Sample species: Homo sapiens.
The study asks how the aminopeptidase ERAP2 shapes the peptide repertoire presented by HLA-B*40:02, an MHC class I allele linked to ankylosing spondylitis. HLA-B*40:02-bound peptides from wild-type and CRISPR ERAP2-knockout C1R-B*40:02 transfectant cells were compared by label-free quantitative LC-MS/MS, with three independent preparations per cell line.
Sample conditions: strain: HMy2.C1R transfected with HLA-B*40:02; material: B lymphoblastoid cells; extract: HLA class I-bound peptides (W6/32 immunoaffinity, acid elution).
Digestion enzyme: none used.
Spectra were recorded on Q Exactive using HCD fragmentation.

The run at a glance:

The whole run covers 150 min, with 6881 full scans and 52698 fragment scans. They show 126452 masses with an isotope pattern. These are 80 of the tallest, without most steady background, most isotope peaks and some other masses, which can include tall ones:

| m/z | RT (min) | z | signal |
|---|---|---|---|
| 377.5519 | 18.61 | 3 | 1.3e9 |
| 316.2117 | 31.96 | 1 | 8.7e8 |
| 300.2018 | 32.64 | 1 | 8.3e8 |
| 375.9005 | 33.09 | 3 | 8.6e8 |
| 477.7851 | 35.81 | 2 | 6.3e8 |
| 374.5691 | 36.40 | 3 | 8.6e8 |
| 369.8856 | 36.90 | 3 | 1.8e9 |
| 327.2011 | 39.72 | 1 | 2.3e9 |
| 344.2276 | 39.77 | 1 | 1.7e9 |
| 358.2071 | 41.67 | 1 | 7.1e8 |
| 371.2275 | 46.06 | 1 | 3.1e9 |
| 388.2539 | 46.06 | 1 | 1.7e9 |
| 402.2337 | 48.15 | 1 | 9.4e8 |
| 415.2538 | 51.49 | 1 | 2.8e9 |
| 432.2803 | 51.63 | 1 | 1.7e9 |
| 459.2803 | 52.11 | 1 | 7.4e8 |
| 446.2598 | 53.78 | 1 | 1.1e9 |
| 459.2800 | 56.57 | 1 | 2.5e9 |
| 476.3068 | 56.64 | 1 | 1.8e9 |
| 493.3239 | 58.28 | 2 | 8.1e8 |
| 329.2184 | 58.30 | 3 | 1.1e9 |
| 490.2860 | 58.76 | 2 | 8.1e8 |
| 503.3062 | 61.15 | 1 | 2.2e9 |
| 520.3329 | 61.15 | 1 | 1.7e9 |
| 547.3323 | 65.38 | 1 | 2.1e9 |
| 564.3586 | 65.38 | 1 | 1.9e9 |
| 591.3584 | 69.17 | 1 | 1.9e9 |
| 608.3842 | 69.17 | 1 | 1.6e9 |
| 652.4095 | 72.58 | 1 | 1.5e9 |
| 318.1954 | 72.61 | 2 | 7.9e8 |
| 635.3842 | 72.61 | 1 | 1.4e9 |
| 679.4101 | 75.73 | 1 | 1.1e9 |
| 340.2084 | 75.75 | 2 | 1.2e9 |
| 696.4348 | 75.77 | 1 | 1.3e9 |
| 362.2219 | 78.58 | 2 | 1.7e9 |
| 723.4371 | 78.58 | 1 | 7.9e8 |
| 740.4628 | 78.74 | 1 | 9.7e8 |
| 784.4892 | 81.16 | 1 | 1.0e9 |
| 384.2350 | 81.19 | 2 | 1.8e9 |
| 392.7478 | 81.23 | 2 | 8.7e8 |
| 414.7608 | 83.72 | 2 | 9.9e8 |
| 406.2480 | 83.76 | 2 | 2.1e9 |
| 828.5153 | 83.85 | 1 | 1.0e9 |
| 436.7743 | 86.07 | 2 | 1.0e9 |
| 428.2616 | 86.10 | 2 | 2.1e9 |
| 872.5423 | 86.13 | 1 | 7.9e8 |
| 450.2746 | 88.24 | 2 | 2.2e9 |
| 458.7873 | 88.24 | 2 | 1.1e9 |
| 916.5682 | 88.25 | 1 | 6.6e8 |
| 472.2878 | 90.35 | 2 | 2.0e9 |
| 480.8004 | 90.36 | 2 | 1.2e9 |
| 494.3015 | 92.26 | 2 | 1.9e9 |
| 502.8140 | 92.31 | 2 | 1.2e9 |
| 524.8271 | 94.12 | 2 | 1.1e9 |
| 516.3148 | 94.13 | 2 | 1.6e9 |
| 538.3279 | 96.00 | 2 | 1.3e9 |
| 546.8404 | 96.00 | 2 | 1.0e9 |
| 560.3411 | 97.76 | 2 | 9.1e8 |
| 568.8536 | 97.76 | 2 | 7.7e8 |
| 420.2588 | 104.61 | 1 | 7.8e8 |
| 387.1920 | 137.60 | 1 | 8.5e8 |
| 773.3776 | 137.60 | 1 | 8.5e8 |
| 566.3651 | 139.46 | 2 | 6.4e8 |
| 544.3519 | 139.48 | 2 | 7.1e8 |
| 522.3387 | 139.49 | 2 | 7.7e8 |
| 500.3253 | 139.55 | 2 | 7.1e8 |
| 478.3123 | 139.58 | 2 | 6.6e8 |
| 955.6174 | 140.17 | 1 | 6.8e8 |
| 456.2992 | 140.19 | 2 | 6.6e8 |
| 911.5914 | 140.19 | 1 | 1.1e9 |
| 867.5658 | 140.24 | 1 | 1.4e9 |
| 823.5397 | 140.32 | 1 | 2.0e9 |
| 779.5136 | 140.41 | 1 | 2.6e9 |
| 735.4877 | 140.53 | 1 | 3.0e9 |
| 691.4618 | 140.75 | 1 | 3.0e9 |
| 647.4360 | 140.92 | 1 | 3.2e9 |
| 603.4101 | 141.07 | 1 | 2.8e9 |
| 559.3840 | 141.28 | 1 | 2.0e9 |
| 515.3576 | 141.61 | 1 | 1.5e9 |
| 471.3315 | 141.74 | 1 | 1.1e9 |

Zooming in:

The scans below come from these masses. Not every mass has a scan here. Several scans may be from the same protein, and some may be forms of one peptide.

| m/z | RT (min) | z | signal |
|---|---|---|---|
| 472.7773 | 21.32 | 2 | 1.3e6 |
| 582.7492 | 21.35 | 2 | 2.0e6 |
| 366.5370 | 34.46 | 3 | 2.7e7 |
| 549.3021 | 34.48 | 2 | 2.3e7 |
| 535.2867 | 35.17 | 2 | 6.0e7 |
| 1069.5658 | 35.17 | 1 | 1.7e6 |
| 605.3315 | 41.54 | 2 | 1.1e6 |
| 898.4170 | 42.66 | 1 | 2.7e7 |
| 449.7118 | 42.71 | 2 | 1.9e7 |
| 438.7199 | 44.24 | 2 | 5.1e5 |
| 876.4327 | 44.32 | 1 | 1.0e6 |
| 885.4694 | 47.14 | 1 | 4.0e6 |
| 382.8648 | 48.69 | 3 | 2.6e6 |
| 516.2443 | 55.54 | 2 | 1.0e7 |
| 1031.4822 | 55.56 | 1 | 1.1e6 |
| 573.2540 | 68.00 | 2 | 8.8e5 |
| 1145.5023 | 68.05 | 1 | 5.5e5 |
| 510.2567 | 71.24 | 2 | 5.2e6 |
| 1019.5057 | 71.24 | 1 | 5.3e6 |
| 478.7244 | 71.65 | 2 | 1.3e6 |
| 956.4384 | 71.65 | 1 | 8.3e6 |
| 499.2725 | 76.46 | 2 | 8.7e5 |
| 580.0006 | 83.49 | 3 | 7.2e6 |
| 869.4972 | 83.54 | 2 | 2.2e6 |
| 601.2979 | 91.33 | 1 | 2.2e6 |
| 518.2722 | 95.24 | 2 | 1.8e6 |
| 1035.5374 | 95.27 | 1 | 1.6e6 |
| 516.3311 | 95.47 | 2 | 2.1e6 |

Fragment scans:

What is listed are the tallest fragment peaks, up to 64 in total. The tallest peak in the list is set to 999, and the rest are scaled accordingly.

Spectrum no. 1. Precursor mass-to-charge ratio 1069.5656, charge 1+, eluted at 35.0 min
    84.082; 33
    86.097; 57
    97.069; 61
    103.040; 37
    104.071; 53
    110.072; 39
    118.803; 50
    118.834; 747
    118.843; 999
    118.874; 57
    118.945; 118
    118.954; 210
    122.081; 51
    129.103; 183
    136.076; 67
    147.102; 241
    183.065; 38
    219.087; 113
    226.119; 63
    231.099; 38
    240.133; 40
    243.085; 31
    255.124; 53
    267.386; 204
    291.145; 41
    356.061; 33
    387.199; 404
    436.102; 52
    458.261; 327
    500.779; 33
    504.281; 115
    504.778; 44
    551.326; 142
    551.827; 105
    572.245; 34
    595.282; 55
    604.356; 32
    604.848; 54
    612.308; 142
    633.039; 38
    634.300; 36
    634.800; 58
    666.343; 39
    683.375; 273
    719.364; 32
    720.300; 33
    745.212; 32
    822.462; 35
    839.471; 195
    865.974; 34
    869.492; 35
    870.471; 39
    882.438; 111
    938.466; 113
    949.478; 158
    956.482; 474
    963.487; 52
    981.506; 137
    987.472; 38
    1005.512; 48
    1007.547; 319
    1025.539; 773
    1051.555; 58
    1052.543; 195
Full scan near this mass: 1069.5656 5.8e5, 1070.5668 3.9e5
Fragment annotation: y4 458.261; y6 +PQ 683.375; y7 +R 839.471; b2 +TE 231.099; b3 +R 387.199; b5 +PQ 612.308; b8 +PQT 938.466; y6-17 666.343; y7-17 822.462; b5-17 595.282; precursor-18 1051.555; precursor-17 1052.543; imm L/I 86.097
Peptide: TERPQPQTL
Certainty: high, 98%
Protein: Dynactin subunit 6 (DCTN6, O00399)

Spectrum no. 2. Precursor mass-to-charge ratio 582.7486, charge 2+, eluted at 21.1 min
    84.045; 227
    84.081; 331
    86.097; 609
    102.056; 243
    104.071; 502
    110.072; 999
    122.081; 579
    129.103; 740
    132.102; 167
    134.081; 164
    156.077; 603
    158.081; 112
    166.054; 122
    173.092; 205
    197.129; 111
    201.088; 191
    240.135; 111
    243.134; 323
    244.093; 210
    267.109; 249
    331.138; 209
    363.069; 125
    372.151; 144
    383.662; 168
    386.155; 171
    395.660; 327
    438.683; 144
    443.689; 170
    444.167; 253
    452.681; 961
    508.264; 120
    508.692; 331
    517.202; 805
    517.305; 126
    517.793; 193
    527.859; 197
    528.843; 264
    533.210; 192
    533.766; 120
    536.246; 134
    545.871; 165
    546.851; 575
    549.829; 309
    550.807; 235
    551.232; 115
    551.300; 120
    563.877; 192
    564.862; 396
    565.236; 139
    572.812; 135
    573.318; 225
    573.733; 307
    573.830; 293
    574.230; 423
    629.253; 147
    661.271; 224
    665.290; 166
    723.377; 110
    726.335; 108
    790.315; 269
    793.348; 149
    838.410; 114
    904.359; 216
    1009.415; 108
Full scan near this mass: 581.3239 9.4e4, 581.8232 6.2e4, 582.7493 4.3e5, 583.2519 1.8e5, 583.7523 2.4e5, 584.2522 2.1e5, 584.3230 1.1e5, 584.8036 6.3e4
Fragment annotation: y1 +L 132.102; b2 +HE 267.109; b4 +HE 533.210; b5 +Q 661.271; b5(2+) 331.138; b6 +E 790.315; b6(2+) 395.660; b7 +N 904.359; b7(2+) 452.681; b8(2+) +E 517.202; y2-18 243.134; y8-18 1009.415; b3-18 386.155; b7-17(2+) 444.167; b8-17(2+) 508.692; internal EN 244.093; internal QEN 372.151; imm E-18 84.045; imm L/I 86.097; imm E 102.056; imm H 110.072
Peptide: HEHEQENEL
Certainty: high, 99%
Protein: Serine/threonine-protein kinase TAO3 (TAOK3, Q9H2K8)

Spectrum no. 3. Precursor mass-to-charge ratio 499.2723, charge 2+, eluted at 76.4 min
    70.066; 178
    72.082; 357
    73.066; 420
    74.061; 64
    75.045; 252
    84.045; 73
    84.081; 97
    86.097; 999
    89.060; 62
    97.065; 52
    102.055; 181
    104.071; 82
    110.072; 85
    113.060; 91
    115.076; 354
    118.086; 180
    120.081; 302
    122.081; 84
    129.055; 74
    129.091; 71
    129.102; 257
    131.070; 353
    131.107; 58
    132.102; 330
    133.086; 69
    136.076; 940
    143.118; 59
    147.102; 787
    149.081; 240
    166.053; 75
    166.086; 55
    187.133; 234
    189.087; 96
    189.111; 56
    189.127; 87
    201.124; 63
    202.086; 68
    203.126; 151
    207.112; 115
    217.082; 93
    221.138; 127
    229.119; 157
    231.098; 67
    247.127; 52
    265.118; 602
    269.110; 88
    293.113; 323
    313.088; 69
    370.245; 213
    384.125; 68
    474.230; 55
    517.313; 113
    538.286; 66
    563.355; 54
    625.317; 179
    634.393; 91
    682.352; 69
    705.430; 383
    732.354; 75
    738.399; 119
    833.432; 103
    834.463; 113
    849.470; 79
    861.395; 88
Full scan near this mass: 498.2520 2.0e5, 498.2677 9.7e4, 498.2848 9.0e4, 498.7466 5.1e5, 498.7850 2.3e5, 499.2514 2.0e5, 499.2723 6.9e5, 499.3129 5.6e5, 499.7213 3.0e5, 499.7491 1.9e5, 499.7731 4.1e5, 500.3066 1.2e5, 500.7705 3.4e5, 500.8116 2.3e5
Fragment annotation: y1 +L 132.102; y5 563.355; y6 +A 634.393; y7 +A 705.430; b2 +YE 293.113; a2 265.118; internal AAKV 370.245; imm V 72.082; imm E-18 84.045; imm K-17 84.081; imm L/I 86.097; imm E 102.055; imm F 120.081; imm Y 136.076
Peptide: YEAAKVFGL
Certainty: high, 99%
Protein: Isoleucine--tRNA ligase, cytoplasmic (IARS1, P41252)

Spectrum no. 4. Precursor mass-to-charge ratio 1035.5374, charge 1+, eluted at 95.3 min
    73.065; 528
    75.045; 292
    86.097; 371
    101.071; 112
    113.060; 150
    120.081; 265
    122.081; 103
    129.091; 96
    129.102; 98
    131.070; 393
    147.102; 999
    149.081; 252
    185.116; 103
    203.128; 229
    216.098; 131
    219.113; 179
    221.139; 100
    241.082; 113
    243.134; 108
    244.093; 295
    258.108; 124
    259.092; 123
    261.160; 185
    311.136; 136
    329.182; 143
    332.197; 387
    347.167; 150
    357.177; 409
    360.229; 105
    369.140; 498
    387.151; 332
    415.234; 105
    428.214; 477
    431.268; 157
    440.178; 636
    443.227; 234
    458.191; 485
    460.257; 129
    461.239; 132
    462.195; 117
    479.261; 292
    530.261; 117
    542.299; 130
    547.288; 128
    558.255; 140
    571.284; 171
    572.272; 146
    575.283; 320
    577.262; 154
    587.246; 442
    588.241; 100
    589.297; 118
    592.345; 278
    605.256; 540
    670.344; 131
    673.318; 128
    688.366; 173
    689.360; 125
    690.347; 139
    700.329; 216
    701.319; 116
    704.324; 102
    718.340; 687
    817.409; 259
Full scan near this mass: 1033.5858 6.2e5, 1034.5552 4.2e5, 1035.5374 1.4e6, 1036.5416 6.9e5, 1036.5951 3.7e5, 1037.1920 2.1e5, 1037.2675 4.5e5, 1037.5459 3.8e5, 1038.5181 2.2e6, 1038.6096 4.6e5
Fragment annotation: b2 +EE 259.092; b3 +Q 387.151; b4 +A 458.191; b5 +F 605.256; b6 +L 718.340; b7 +V 817.409; b4-18 440.178; b5-18 587.246; b6-18 700.329; b6-17 701.319; a5 577.262; a6 690.347; internal AFL 332.197; internal FLV 360.229; internal AFLV 431.268; internal QAFL 460.257; imm L/I 86.097; imm Q 101.071; imm F 120.081
Peptide: EEQAFLVSL
Certainty: high, 99%
Protein: AT-rich interactive domain-containing protein 5A (ARID5A, Q03989)

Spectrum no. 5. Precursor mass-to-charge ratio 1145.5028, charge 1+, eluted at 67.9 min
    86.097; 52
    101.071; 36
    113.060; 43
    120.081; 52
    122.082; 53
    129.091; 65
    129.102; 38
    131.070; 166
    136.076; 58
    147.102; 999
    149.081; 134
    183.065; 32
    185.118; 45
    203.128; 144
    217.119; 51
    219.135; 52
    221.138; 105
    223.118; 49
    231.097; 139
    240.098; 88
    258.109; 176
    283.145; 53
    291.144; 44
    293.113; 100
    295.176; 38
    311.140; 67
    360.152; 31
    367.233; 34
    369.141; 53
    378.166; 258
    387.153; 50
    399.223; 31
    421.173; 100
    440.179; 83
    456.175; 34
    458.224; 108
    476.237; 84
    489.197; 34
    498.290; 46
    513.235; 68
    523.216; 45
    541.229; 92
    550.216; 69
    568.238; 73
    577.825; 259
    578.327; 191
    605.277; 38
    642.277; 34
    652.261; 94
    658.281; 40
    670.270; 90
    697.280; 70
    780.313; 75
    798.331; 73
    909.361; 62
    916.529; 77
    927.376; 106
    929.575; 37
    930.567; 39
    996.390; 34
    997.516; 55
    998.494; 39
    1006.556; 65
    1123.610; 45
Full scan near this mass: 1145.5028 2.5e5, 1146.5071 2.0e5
Fragment annotation: y2 +SI 219.135; y4 +QE 476.237; y5 +E 605.277; b2 +TE 231.097; b3 +F 378.166; b4 +Y 541.229; b5 +E 670.270; b6 +Q 798.331; b7 +E 927.376; y4-18 458.224; b4-18 523.216; b5-18 652.261; b6-18 780.313; b7-18 909.361; b8-18 996.390; a4 513.235; a5 642.277; internal EQE-18 369.141; internal EQE 387.153; internal YEQ 421.173; internal EFY 440.179; internal YEQE 550.216; internal FYEQ 568.238; imm L/I 86.097; imm Q 101.071; imm F 120.081; imm Y 136.076
Peptide: TEFYEQESI
Certainty: high, 99%
Protein: Transformation/transcription domain-associated protein (TRRAP, Q9Y4A5)

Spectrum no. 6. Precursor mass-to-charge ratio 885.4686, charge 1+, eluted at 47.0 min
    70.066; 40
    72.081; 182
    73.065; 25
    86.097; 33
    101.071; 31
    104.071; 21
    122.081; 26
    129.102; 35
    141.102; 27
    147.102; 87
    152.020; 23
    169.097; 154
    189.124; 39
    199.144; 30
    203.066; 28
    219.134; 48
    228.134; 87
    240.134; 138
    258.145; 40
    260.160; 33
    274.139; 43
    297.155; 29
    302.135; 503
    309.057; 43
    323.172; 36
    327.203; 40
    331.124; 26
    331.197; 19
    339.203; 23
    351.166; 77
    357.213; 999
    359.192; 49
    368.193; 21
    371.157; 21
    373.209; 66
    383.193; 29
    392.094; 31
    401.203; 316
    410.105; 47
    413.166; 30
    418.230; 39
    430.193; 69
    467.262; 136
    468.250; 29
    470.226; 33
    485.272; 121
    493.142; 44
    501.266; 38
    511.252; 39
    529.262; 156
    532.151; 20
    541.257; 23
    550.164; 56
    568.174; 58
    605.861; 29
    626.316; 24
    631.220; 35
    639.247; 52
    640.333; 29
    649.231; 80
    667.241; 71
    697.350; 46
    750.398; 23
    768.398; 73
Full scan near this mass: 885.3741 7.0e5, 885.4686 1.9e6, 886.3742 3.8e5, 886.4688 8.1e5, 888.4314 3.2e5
Fragment annotation: y2 +AV 189.124; y3 +A 260.160; y4 +P 357.213; y5 +Q 485.272; b2 +SD 203.066; b3 +V 302.135; b4 +V 401.203; b5 +Q 529.262; b6 +P 626.316; b7 +A 697.350; y4-18 339.203; y5-17 468.250; b4-18 383.193; b5-18 511.252; a3 274.139; a4 373.209; a5 501.266; internal PA-28 141.102; internal PA 169.097; internal VV 199.144; internal VQ 228.134; internal PAA 240.134; internal QPA 297.155; internal VVQ 327.203; internal QPAA 368.193; imm P 70.066; imm V 72.081; imm Q 101.071
Peptide: SDVVQPAAV
Certainty: high, 99%
Protein: Protein LSM14 homolog B (LSM14B, Q9BX40)

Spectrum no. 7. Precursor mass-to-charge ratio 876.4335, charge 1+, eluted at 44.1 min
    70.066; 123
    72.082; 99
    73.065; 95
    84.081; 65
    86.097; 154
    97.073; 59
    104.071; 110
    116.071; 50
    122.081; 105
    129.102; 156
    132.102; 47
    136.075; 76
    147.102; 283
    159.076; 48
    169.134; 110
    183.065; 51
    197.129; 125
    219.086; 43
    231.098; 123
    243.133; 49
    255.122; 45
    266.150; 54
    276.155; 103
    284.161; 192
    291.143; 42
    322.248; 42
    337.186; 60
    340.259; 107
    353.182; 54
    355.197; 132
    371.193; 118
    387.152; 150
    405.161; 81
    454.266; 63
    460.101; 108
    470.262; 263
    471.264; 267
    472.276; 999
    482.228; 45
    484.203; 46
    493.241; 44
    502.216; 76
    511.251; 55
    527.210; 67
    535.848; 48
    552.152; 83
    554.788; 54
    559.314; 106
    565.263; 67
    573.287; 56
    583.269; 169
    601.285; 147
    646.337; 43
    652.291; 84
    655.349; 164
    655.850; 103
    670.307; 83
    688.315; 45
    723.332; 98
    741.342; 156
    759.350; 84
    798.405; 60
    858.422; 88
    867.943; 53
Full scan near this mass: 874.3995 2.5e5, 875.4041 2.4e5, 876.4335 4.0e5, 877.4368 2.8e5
Fragment annotation: y3 +SAV 276.155; y5 +PV 472.276; y6 +S 559.314; y7 +S 646.337; b2 +TE 231.098; b4 +SS 405.161; b5 +P 502.216; b6 +V 601.285; b7 +S 688.315; b8 +A 759.350; y5-18 454.266; b4-18 387.152; b5-18 484.203; b6-18 583.269; b7-18 670.307; b8-18 741.342; a6 573.287; precursor-18 858.422; internal SPV-18 266.150; internal SPV 284.161; internal PVSA 355.197; internal SSPV 371.193; imm P 70.066; imm V 72.082
Peptide: TESSPVSAV
Certainty: high, 99%
Protein: Zinc finger protein 460 (ZNF460, Q14592)

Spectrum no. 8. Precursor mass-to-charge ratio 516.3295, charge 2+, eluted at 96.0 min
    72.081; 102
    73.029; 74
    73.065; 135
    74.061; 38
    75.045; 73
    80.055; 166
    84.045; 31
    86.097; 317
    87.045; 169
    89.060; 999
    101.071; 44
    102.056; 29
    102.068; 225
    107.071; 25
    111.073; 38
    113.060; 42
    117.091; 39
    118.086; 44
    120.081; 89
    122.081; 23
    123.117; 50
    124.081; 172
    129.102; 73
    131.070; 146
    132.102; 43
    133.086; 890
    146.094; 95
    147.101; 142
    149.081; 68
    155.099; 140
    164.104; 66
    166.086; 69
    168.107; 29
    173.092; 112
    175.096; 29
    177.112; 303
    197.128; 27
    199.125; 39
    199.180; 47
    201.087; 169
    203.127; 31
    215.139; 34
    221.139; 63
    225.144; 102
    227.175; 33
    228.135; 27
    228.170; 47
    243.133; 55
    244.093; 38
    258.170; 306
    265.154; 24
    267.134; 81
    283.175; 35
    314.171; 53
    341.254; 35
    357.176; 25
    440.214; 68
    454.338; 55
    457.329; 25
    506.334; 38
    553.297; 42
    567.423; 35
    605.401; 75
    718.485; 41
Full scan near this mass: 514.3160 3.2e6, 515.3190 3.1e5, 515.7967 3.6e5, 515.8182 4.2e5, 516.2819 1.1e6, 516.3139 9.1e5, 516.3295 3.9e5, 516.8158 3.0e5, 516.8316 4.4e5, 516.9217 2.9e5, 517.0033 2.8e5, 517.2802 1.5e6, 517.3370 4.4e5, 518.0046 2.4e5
Fragment annotation: y1 +V 118.086; y2 +F 265.154; y4 +KI 506.334; y5 +V 605.401; y6 +I 718.485; b2 +AE 201.087; b3 +I 314.171; a2 173.092; imm V 72.081; imm E-18 84.045; imm L/I 86.097; imm E 102.056; imm F 120.081
Peptide: AEIIVKIFV
Certainty: high, 99%
Protein: Poly(U)-binding-splicing factor PUF60 (PUF60, Q9UHX1)

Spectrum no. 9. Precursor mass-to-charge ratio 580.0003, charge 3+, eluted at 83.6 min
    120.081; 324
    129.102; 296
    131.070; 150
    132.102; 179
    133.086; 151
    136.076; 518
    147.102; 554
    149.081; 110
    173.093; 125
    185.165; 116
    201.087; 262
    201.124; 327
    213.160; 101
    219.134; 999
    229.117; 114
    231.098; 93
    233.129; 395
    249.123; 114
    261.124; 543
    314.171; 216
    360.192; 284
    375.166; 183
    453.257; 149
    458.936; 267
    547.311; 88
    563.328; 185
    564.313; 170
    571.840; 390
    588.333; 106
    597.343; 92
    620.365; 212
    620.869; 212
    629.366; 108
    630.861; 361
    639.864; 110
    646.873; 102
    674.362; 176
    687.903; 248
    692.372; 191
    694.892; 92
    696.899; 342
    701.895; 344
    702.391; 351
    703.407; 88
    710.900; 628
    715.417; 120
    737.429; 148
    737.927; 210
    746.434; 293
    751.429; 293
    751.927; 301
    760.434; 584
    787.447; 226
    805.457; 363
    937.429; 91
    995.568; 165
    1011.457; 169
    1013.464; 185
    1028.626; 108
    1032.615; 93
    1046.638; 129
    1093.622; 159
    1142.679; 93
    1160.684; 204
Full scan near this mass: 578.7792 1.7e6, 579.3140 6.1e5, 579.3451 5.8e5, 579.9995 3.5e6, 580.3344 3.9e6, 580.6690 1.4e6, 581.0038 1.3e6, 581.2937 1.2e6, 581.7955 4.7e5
Fragment annotation: y2 +LS 219.134; b2 +EA 201.087; b3 +L 314.171; b5 +IH 564.313; b6 +Q 692.372; b7 +L 805.457; b9 +KI 1046.638; b10 +N 1160.684; b11(2+) +P 629.366; b12(2+) +Y 710.900; b13(2+) +V 760.434; y2-18 201.124; b6-18 674.362; b7-18 787.447; b9-18 1028.626; b10-18(2+) 571.840; b11-18(2+) 620.365; b12-18(2+) 701.895; b12-17(2+) 702.391; b13-18(2+) 751.429; b13-17(2+) 751.927; a2 173.093; internal VL-28 185.165; internal VL 213.160; internal PY-28 233.129; internal PY 261.124; internal PYV 360.192; internal NPY 375.166; imm Y 136.076; b11-18(2+)+i 620.869
Peptide: EALIHQLKINPYVLS
Certainty: fairly high, 95%
Protein: Leucyl-cystinyl aminopeptidase (LNPEP, Q9UIQ6)

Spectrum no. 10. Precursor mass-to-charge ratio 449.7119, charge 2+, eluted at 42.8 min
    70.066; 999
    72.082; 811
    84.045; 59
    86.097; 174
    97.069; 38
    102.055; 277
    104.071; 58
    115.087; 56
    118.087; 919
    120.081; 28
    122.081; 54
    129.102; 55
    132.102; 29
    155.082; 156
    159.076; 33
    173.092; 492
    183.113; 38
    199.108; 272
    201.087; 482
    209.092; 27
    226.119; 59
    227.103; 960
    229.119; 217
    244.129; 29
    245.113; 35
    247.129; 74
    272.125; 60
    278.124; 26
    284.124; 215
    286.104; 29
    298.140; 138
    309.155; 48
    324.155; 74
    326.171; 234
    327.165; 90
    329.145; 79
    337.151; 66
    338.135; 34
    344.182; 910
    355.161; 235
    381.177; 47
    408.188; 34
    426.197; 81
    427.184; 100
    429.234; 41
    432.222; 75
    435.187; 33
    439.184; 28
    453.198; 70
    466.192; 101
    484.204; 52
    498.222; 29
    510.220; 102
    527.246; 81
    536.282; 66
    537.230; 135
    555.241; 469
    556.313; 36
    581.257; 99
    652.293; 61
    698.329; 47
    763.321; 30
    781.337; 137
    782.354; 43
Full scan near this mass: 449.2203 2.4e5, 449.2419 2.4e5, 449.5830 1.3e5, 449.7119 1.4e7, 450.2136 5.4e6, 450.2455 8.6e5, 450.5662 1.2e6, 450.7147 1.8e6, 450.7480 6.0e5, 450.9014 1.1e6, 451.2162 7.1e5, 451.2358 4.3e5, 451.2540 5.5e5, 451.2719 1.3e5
Fragment annotation: y1 +V 118.087; y2 +E 247.129; y3 +P 344.182; b2 +PQ 226.119; b3 +E 355.161; b4 +E 484.204; b5 +A 555.241; b6 +P 652.293; b7 +E 781.337; y2-18 229.119; y3-18 326.171; b2-17 209.092; b3-18 337.151; b3-17 338.135; b4-18 466.192; b5-18 537.230; b7-18 763.321; a3 327.165; a5 527.246; internal EA-28 173.092; internal PE-28 199.108; internal EA 201.087; internal PE 227.103; internal EAP 298.140; internal EEAP 427.184; imm P 70.066; imm V 72.082; imm E-18 84.045; imm E 102.055
Peptide: PQEEAPEV
Certainty: fairly high, 90%

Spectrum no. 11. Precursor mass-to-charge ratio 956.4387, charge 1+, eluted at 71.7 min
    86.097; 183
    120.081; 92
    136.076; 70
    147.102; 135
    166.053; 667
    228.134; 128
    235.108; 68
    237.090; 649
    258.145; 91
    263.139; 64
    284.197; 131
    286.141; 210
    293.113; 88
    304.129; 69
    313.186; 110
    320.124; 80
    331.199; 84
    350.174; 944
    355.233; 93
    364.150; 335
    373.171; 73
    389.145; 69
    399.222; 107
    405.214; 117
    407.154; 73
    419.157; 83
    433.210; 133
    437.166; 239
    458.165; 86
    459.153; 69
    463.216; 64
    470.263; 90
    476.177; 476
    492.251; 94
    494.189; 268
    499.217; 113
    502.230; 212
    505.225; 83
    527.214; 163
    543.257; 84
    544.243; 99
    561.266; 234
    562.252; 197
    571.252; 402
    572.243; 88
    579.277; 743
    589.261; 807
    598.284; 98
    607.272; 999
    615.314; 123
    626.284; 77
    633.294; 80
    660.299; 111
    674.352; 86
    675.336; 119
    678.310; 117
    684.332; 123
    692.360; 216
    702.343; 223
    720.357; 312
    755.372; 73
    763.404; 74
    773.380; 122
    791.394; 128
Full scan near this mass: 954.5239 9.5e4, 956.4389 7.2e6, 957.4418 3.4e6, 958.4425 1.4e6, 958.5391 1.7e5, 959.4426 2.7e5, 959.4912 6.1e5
Fragment annotation: y1 +M(ox) 166.053; y2 +A 237.090; y3 +I 350.174; b4 437.166; b5 +G 494.189; b6 +I 607.272; b7 +I 720.357; b8 +A 791.394; b4-18 419.157; b5-18 476.177; b6-18 589.261; b7-18 702.343; b8-18 773.380; a6 579.277; a7 692.360; a8 763.404; internal SF 235.108; internal GII 284.197; internal DGI 286.141; internal FDG 320.124; internal GIIA 355.233; internal DGII 399.222; internal SFDG 407.154; internal FDGI 433.210; imm L/I 86.097; imm F 120.081
Peptide: SSFDGIIAM(ox)
Certainty: fairly high, 95%
Protein: Transcription elongation factor SPT4 (SUPT4H1, P63272)

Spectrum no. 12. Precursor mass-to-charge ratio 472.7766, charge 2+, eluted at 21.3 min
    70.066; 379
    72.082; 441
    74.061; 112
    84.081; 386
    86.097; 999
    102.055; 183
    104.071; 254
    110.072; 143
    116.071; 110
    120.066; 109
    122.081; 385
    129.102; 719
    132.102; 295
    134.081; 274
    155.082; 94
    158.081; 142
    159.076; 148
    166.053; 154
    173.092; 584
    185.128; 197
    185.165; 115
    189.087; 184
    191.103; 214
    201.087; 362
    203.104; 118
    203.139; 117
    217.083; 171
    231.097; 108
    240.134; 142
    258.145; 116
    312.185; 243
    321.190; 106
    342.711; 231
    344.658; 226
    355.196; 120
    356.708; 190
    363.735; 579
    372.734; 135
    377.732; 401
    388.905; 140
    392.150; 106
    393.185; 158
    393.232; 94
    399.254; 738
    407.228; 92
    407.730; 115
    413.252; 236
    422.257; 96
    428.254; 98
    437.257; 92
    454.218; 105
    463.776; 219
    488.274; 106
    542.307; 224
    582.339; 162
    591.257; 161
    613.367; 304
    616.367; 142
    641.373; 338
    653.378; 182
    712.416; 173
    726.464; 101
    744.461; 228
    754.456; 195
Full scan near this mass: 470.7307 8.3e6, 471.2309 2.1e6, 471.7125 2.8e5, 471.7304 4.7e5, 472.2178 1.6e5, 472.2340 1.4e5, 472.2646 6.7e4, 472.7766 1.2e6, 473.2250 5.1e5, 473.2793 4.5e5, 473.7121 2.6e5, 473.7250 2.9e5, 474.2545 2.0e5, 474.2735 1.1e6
Fragment annotation: y1 +L 132.102; y2 +A 203.139; y5 +PTS 488.274; y6 +K 616.367; y7 +K 744.461; y7(2+) 372.734; y8(2+) +E 437.257; b2 +AE 201.087; b8(2+) 407.228; y2-18 185.128; y8-18(2+) 428.254; a2 173.092; imm P 70.066; imm T 74.061; imm K-17 84.081; imm L/I 86.097; imm E 102.055
Peptide: AEKKPTSAL
Certainty: high, 99%
Protein: Lipid scramblase CLPTM1L (CLPTM1L, Q96KA5)

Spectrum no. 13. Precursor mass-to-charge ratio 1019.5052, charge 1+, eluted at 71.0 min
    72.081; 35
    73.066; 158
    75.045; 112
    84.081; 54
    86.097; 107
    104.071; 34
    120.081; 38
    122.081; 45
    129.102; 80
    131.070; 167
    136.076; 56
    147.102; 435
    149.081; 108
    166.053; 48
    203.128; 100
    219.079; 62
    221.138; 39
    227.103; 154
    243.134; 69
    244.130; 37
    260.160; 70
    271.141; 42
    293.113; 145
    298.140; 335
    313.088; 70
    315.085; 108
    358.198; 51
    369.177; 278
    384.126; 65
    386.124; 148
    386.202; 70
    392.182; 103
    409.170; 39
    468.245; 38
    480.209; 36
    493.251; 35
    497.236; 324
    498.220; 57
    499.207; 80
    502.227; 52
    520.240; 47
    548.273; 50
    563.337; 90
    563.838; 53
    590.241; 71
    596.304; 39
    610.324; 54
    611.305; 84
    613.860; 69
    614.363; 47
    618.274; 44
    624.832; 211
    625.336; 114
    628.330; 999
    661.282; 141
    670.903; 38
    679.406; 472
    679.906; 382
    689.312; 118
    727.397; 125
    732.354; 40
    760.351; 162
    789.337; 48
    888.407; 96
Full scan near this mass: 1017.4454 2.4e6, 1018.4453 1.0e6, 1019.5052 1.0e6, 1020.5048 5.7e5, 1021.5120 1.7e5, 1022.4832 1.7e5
Fragment annotation: y2 +QL 260.160; y6 628.330; y7 +V 727.397; b2 +YE 293.113; b3 +V 392.182; b5 +PE 618.274; b6 +A 689.312; b7 +A 760.351; b8 +Q 888.407; y6-18 610.324; y6-17 611.305; a7 732.354; internal AAQ 271.141; internal PEA 298.140; internal PEAA 369.177; internal PEAAQ 497.236; imm V 72.081; imm L/I 86.097; imm Y 136.076
Peptide: YEVPEAAQL
Certainty: high, 99%
Protein: Poly(U)-binding-splicing factor PUF60 (PUF60, Q9UHX1)

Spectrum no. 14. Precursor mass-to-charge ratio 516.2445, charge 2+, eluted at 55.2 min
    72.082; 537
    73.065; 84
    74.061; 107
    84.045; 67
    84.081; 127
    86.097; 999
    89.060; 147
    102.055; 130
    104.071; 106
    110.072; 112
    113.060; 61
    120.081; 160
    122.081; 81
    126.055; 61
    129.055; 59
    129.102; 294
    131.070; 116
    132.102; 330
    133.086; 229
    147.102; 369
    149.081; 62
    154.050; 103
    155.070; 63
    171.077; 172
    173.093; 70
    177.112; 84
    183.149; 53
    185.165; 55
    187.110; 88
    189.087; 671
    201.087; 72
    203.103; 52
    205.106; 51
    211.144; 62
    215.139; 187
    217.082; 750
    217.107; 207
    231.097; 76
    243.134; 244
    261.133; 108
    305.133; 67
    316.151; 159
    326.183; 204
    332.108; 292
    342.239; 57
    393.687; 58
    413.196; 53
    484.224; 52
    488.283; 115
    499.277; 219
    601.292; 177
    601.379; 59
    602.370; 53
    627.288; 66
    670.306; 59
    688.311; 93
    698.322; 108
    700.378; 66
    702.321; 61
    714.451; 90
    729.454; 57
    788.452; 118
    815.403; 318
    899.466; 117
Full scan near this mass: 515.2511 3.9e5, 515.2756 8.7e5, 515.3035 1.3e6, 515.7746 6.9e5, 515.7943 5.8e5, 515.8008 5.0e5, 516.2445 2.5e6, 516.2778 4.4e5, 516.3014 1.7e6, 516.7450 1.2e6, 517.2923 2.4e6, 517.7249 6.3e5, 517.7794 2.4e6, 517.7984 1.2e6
Fragment annotation: y3 +HAV 326.183; y6 +VFQ 700.378; y7 +D 815.403; b2 +SE 217.082; b3 +D 332.108; a2 189.087; internal FQH 413.196; imm V 72.082; imm E-18 84.045; imm E 102.055; imm H 110.072; imm F 120.081
Peptide: SEDVFQHAV
Certainty: fairly high, 85%
Protein: Leucyl-cystinyl aminopeptidase (LNPEP, Q9UIQ6)

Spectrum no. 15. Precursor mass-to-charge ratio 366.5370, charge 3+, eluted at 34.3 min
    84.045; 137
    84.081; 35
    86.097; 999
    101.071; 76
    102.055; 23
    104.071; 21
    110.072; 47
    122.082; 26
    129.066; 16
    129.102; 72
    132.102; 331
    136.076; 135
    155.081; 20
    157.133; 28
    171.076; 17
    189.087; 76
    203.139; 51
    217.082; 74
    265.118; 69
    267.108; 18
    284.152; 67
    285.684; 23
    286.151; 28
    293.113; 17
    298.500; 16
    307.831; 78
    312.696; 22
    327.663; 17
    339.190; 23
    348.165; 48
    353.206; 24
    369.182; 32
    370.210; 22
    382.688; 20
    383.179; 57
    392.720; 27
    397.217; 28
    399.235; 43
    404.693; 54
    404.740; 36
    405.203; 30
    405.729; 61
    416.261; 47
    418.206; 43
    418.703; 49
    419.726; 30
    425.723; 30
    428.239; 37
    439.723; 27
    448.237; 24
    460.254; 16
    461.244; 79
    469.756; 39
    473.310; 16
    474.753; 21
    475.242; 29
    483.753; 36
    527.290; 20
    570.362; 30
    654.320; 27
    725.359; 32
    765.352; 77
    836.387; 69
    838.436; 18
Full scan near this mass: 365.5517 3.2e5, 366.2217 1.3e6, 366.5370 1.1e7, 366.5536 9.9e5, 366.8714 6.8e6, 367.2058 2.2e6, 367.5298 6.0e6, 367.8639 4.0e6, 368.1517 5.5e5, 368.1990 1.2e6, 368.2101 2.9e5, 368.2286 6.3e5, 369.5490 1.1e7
Fragment annotation: y1 +L 132.102; y2 +A 203.139; b2 +SE 217.082; b6 654.320; b6(2+) 327.663; b8(2+) +IQ 448.237; b9(2+) +A 483.753; b8-17(2+) 439.723; b9-18(2+) 474.753; b9-17(2+) 475.242; a2 189.087; imm E-18 84.045; imm K-17 84.081; imm L/I 86.097; imm Q 101.071; imm E 102.055; imm H 110.072
Peptide: SETHKAIQAL
Certainty: fairly high, 90%
Protein: Poly(U)-binding-splicing factor PUF60 (PUF60, Q9UHX1)

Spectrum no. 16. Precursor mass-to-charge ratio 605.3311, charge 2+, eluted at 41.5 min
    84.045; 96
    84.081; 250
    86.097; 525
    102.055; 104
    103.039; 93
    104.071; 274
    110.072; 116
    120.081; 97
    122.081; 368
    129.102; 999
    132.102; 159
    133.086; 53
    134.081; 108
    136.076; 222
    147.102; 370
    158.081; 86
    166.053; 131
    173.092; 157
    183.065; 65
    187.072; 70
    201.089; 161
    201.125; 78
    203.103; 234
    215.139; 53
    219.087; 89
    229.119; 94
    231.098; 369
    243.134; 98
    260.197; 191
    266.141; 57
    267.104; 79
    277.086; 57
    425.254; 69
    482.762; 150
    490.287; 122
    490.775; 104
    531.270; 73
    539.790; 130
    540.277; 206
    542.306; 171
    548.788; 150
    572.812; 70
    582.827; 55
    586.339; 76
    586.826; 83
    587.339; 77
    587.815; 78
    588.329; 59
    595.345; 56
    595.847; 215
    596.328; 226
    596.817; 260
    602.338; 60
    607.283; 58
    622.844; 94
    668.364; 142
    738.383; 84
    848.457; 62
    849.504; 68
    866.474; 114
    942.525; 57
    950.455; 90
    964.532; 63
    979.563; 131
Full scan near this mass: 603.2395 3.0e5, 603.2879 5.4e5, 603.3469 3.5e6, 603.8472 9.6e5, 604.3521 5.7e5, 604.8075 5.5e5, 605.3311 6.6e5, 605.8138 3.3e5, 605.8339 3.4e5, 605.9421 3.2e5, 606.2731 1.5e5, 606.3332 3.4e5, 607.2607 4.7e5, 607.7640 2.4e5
Fragment annotation: y1 +L 132.102; y2 +K 260.197; y6 738.383; y7 +K 866.474; y8 +L 979.563; y8(2+) 490.287; b2 +TE 231.098; b8 950.455; b9(2+) +K 539.790; y7-18 848.457; b9-17(2+) 531.270; a2 203.103; precursor-18(2+) 596.328; precursor-17(2+) 596.817; imm E-18 84.045; imm K-17 84.081; imm L/I 86.097; imm E 102.055; imm Y 136.076
Peptide: TELKNNSYKL
Certainty: fairly high, 90%
Protein: Eukaryotic translation initiation factor 3 subunit D (EIF3D, O15371)

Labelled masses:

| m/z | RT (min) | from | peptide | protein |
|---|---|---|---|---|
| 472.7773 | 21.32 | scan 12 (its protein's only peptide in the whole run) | AEKKPTSAL | CLPTM1L (rests on one peptide) |
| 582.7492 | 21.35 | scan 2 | HEHEQENEL | TAOK3 |
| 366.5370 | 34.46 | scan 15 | SETHKAIQAL | PUF60 |
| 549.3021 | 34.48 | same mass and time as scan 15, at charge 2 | SETHKAIQAL | PUF60 |
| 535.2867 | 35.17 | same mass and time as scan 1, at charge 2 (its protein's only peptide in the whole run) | TERPQPQTL | DCTN6 (rests on one peptide) |
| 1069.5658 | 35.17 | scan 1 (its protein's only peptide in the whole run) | TERPQPQTL | DCTN6 (rests on one peptide) |
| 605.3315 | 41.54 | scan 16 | TELKNNSYKL | EIF3D |
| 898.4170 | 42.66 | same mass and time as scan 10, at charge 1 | PQEEAPEV | - |
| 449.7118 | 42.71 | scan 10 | PQEEAPEV | - |
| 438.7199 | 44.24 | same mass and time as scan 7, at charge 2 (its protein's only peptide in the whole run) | TESSPVSAV | ZNF460 (rests on one peptide) |
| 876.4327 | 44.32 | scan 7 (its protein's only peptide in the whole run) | TESSPVSAV | ZNF460 (rests on one peptide) |
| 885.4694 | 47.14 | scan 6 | SDVVQPAAV | LSM14B |
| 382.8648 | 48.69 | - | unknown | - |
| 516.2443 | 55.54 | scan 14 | SEDVFQHAV | LNPEP |
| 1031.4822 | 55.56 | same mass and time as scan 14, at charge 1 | SEDVFQHAV | LNPEP |
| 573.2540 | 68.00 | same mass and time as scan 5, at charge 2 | TEFYEQESI | TRRAP |
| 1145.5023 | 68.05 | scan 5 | TEFYEQESI | TRRAP |
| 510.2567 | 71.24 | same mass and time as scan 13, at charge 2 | YEVPEAAQL | PUF60 |
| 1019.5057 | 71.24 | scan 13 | YEVPEAAQL | PUF60 |
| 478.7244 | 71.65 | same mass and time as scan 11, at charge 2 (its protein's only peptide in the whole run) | SSFDGIIAM(ox) | SUPT4H1 (rests on one peptide) |
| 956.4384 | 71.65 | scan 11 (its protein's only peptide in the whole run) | SSFDGIIAM(ox) | SUPT4H1 (rests on one peptide) |
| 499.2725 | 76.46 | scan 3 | YEAAKVFGL | IARS1 |
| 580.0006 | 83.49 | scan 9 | EALIHQLKINPYVLS | LNPEP |
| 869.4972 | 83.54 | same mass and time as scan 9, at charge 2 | EALIHQLKINPYVLS | LNPEP |
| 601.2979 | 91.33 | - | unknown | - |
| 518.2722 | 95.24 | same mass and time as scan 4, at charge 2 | EEQAFLVSL | ARID5A |
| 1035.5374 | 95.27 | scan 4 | EEQAFLVSL | ARID5A |
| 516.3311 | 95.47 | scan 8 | AEIIVKIFV | PUF60 |

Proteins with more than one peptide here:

- Scans 8, 13 and 15: 3 peptides of Poly(U)-binding-splicing factor PUF60 (PUF60, Q9UHX1). These scans cover residues 177-185, 509-517 and 523-532 of its 559 residues.
- Scans 9 and 14: 2 peptides of Leucyl-cystinyl aminopeptidase (LNPEP, Q9UIQ6). These scans cover residues 564-572 and 710-724 of its 1025 residues.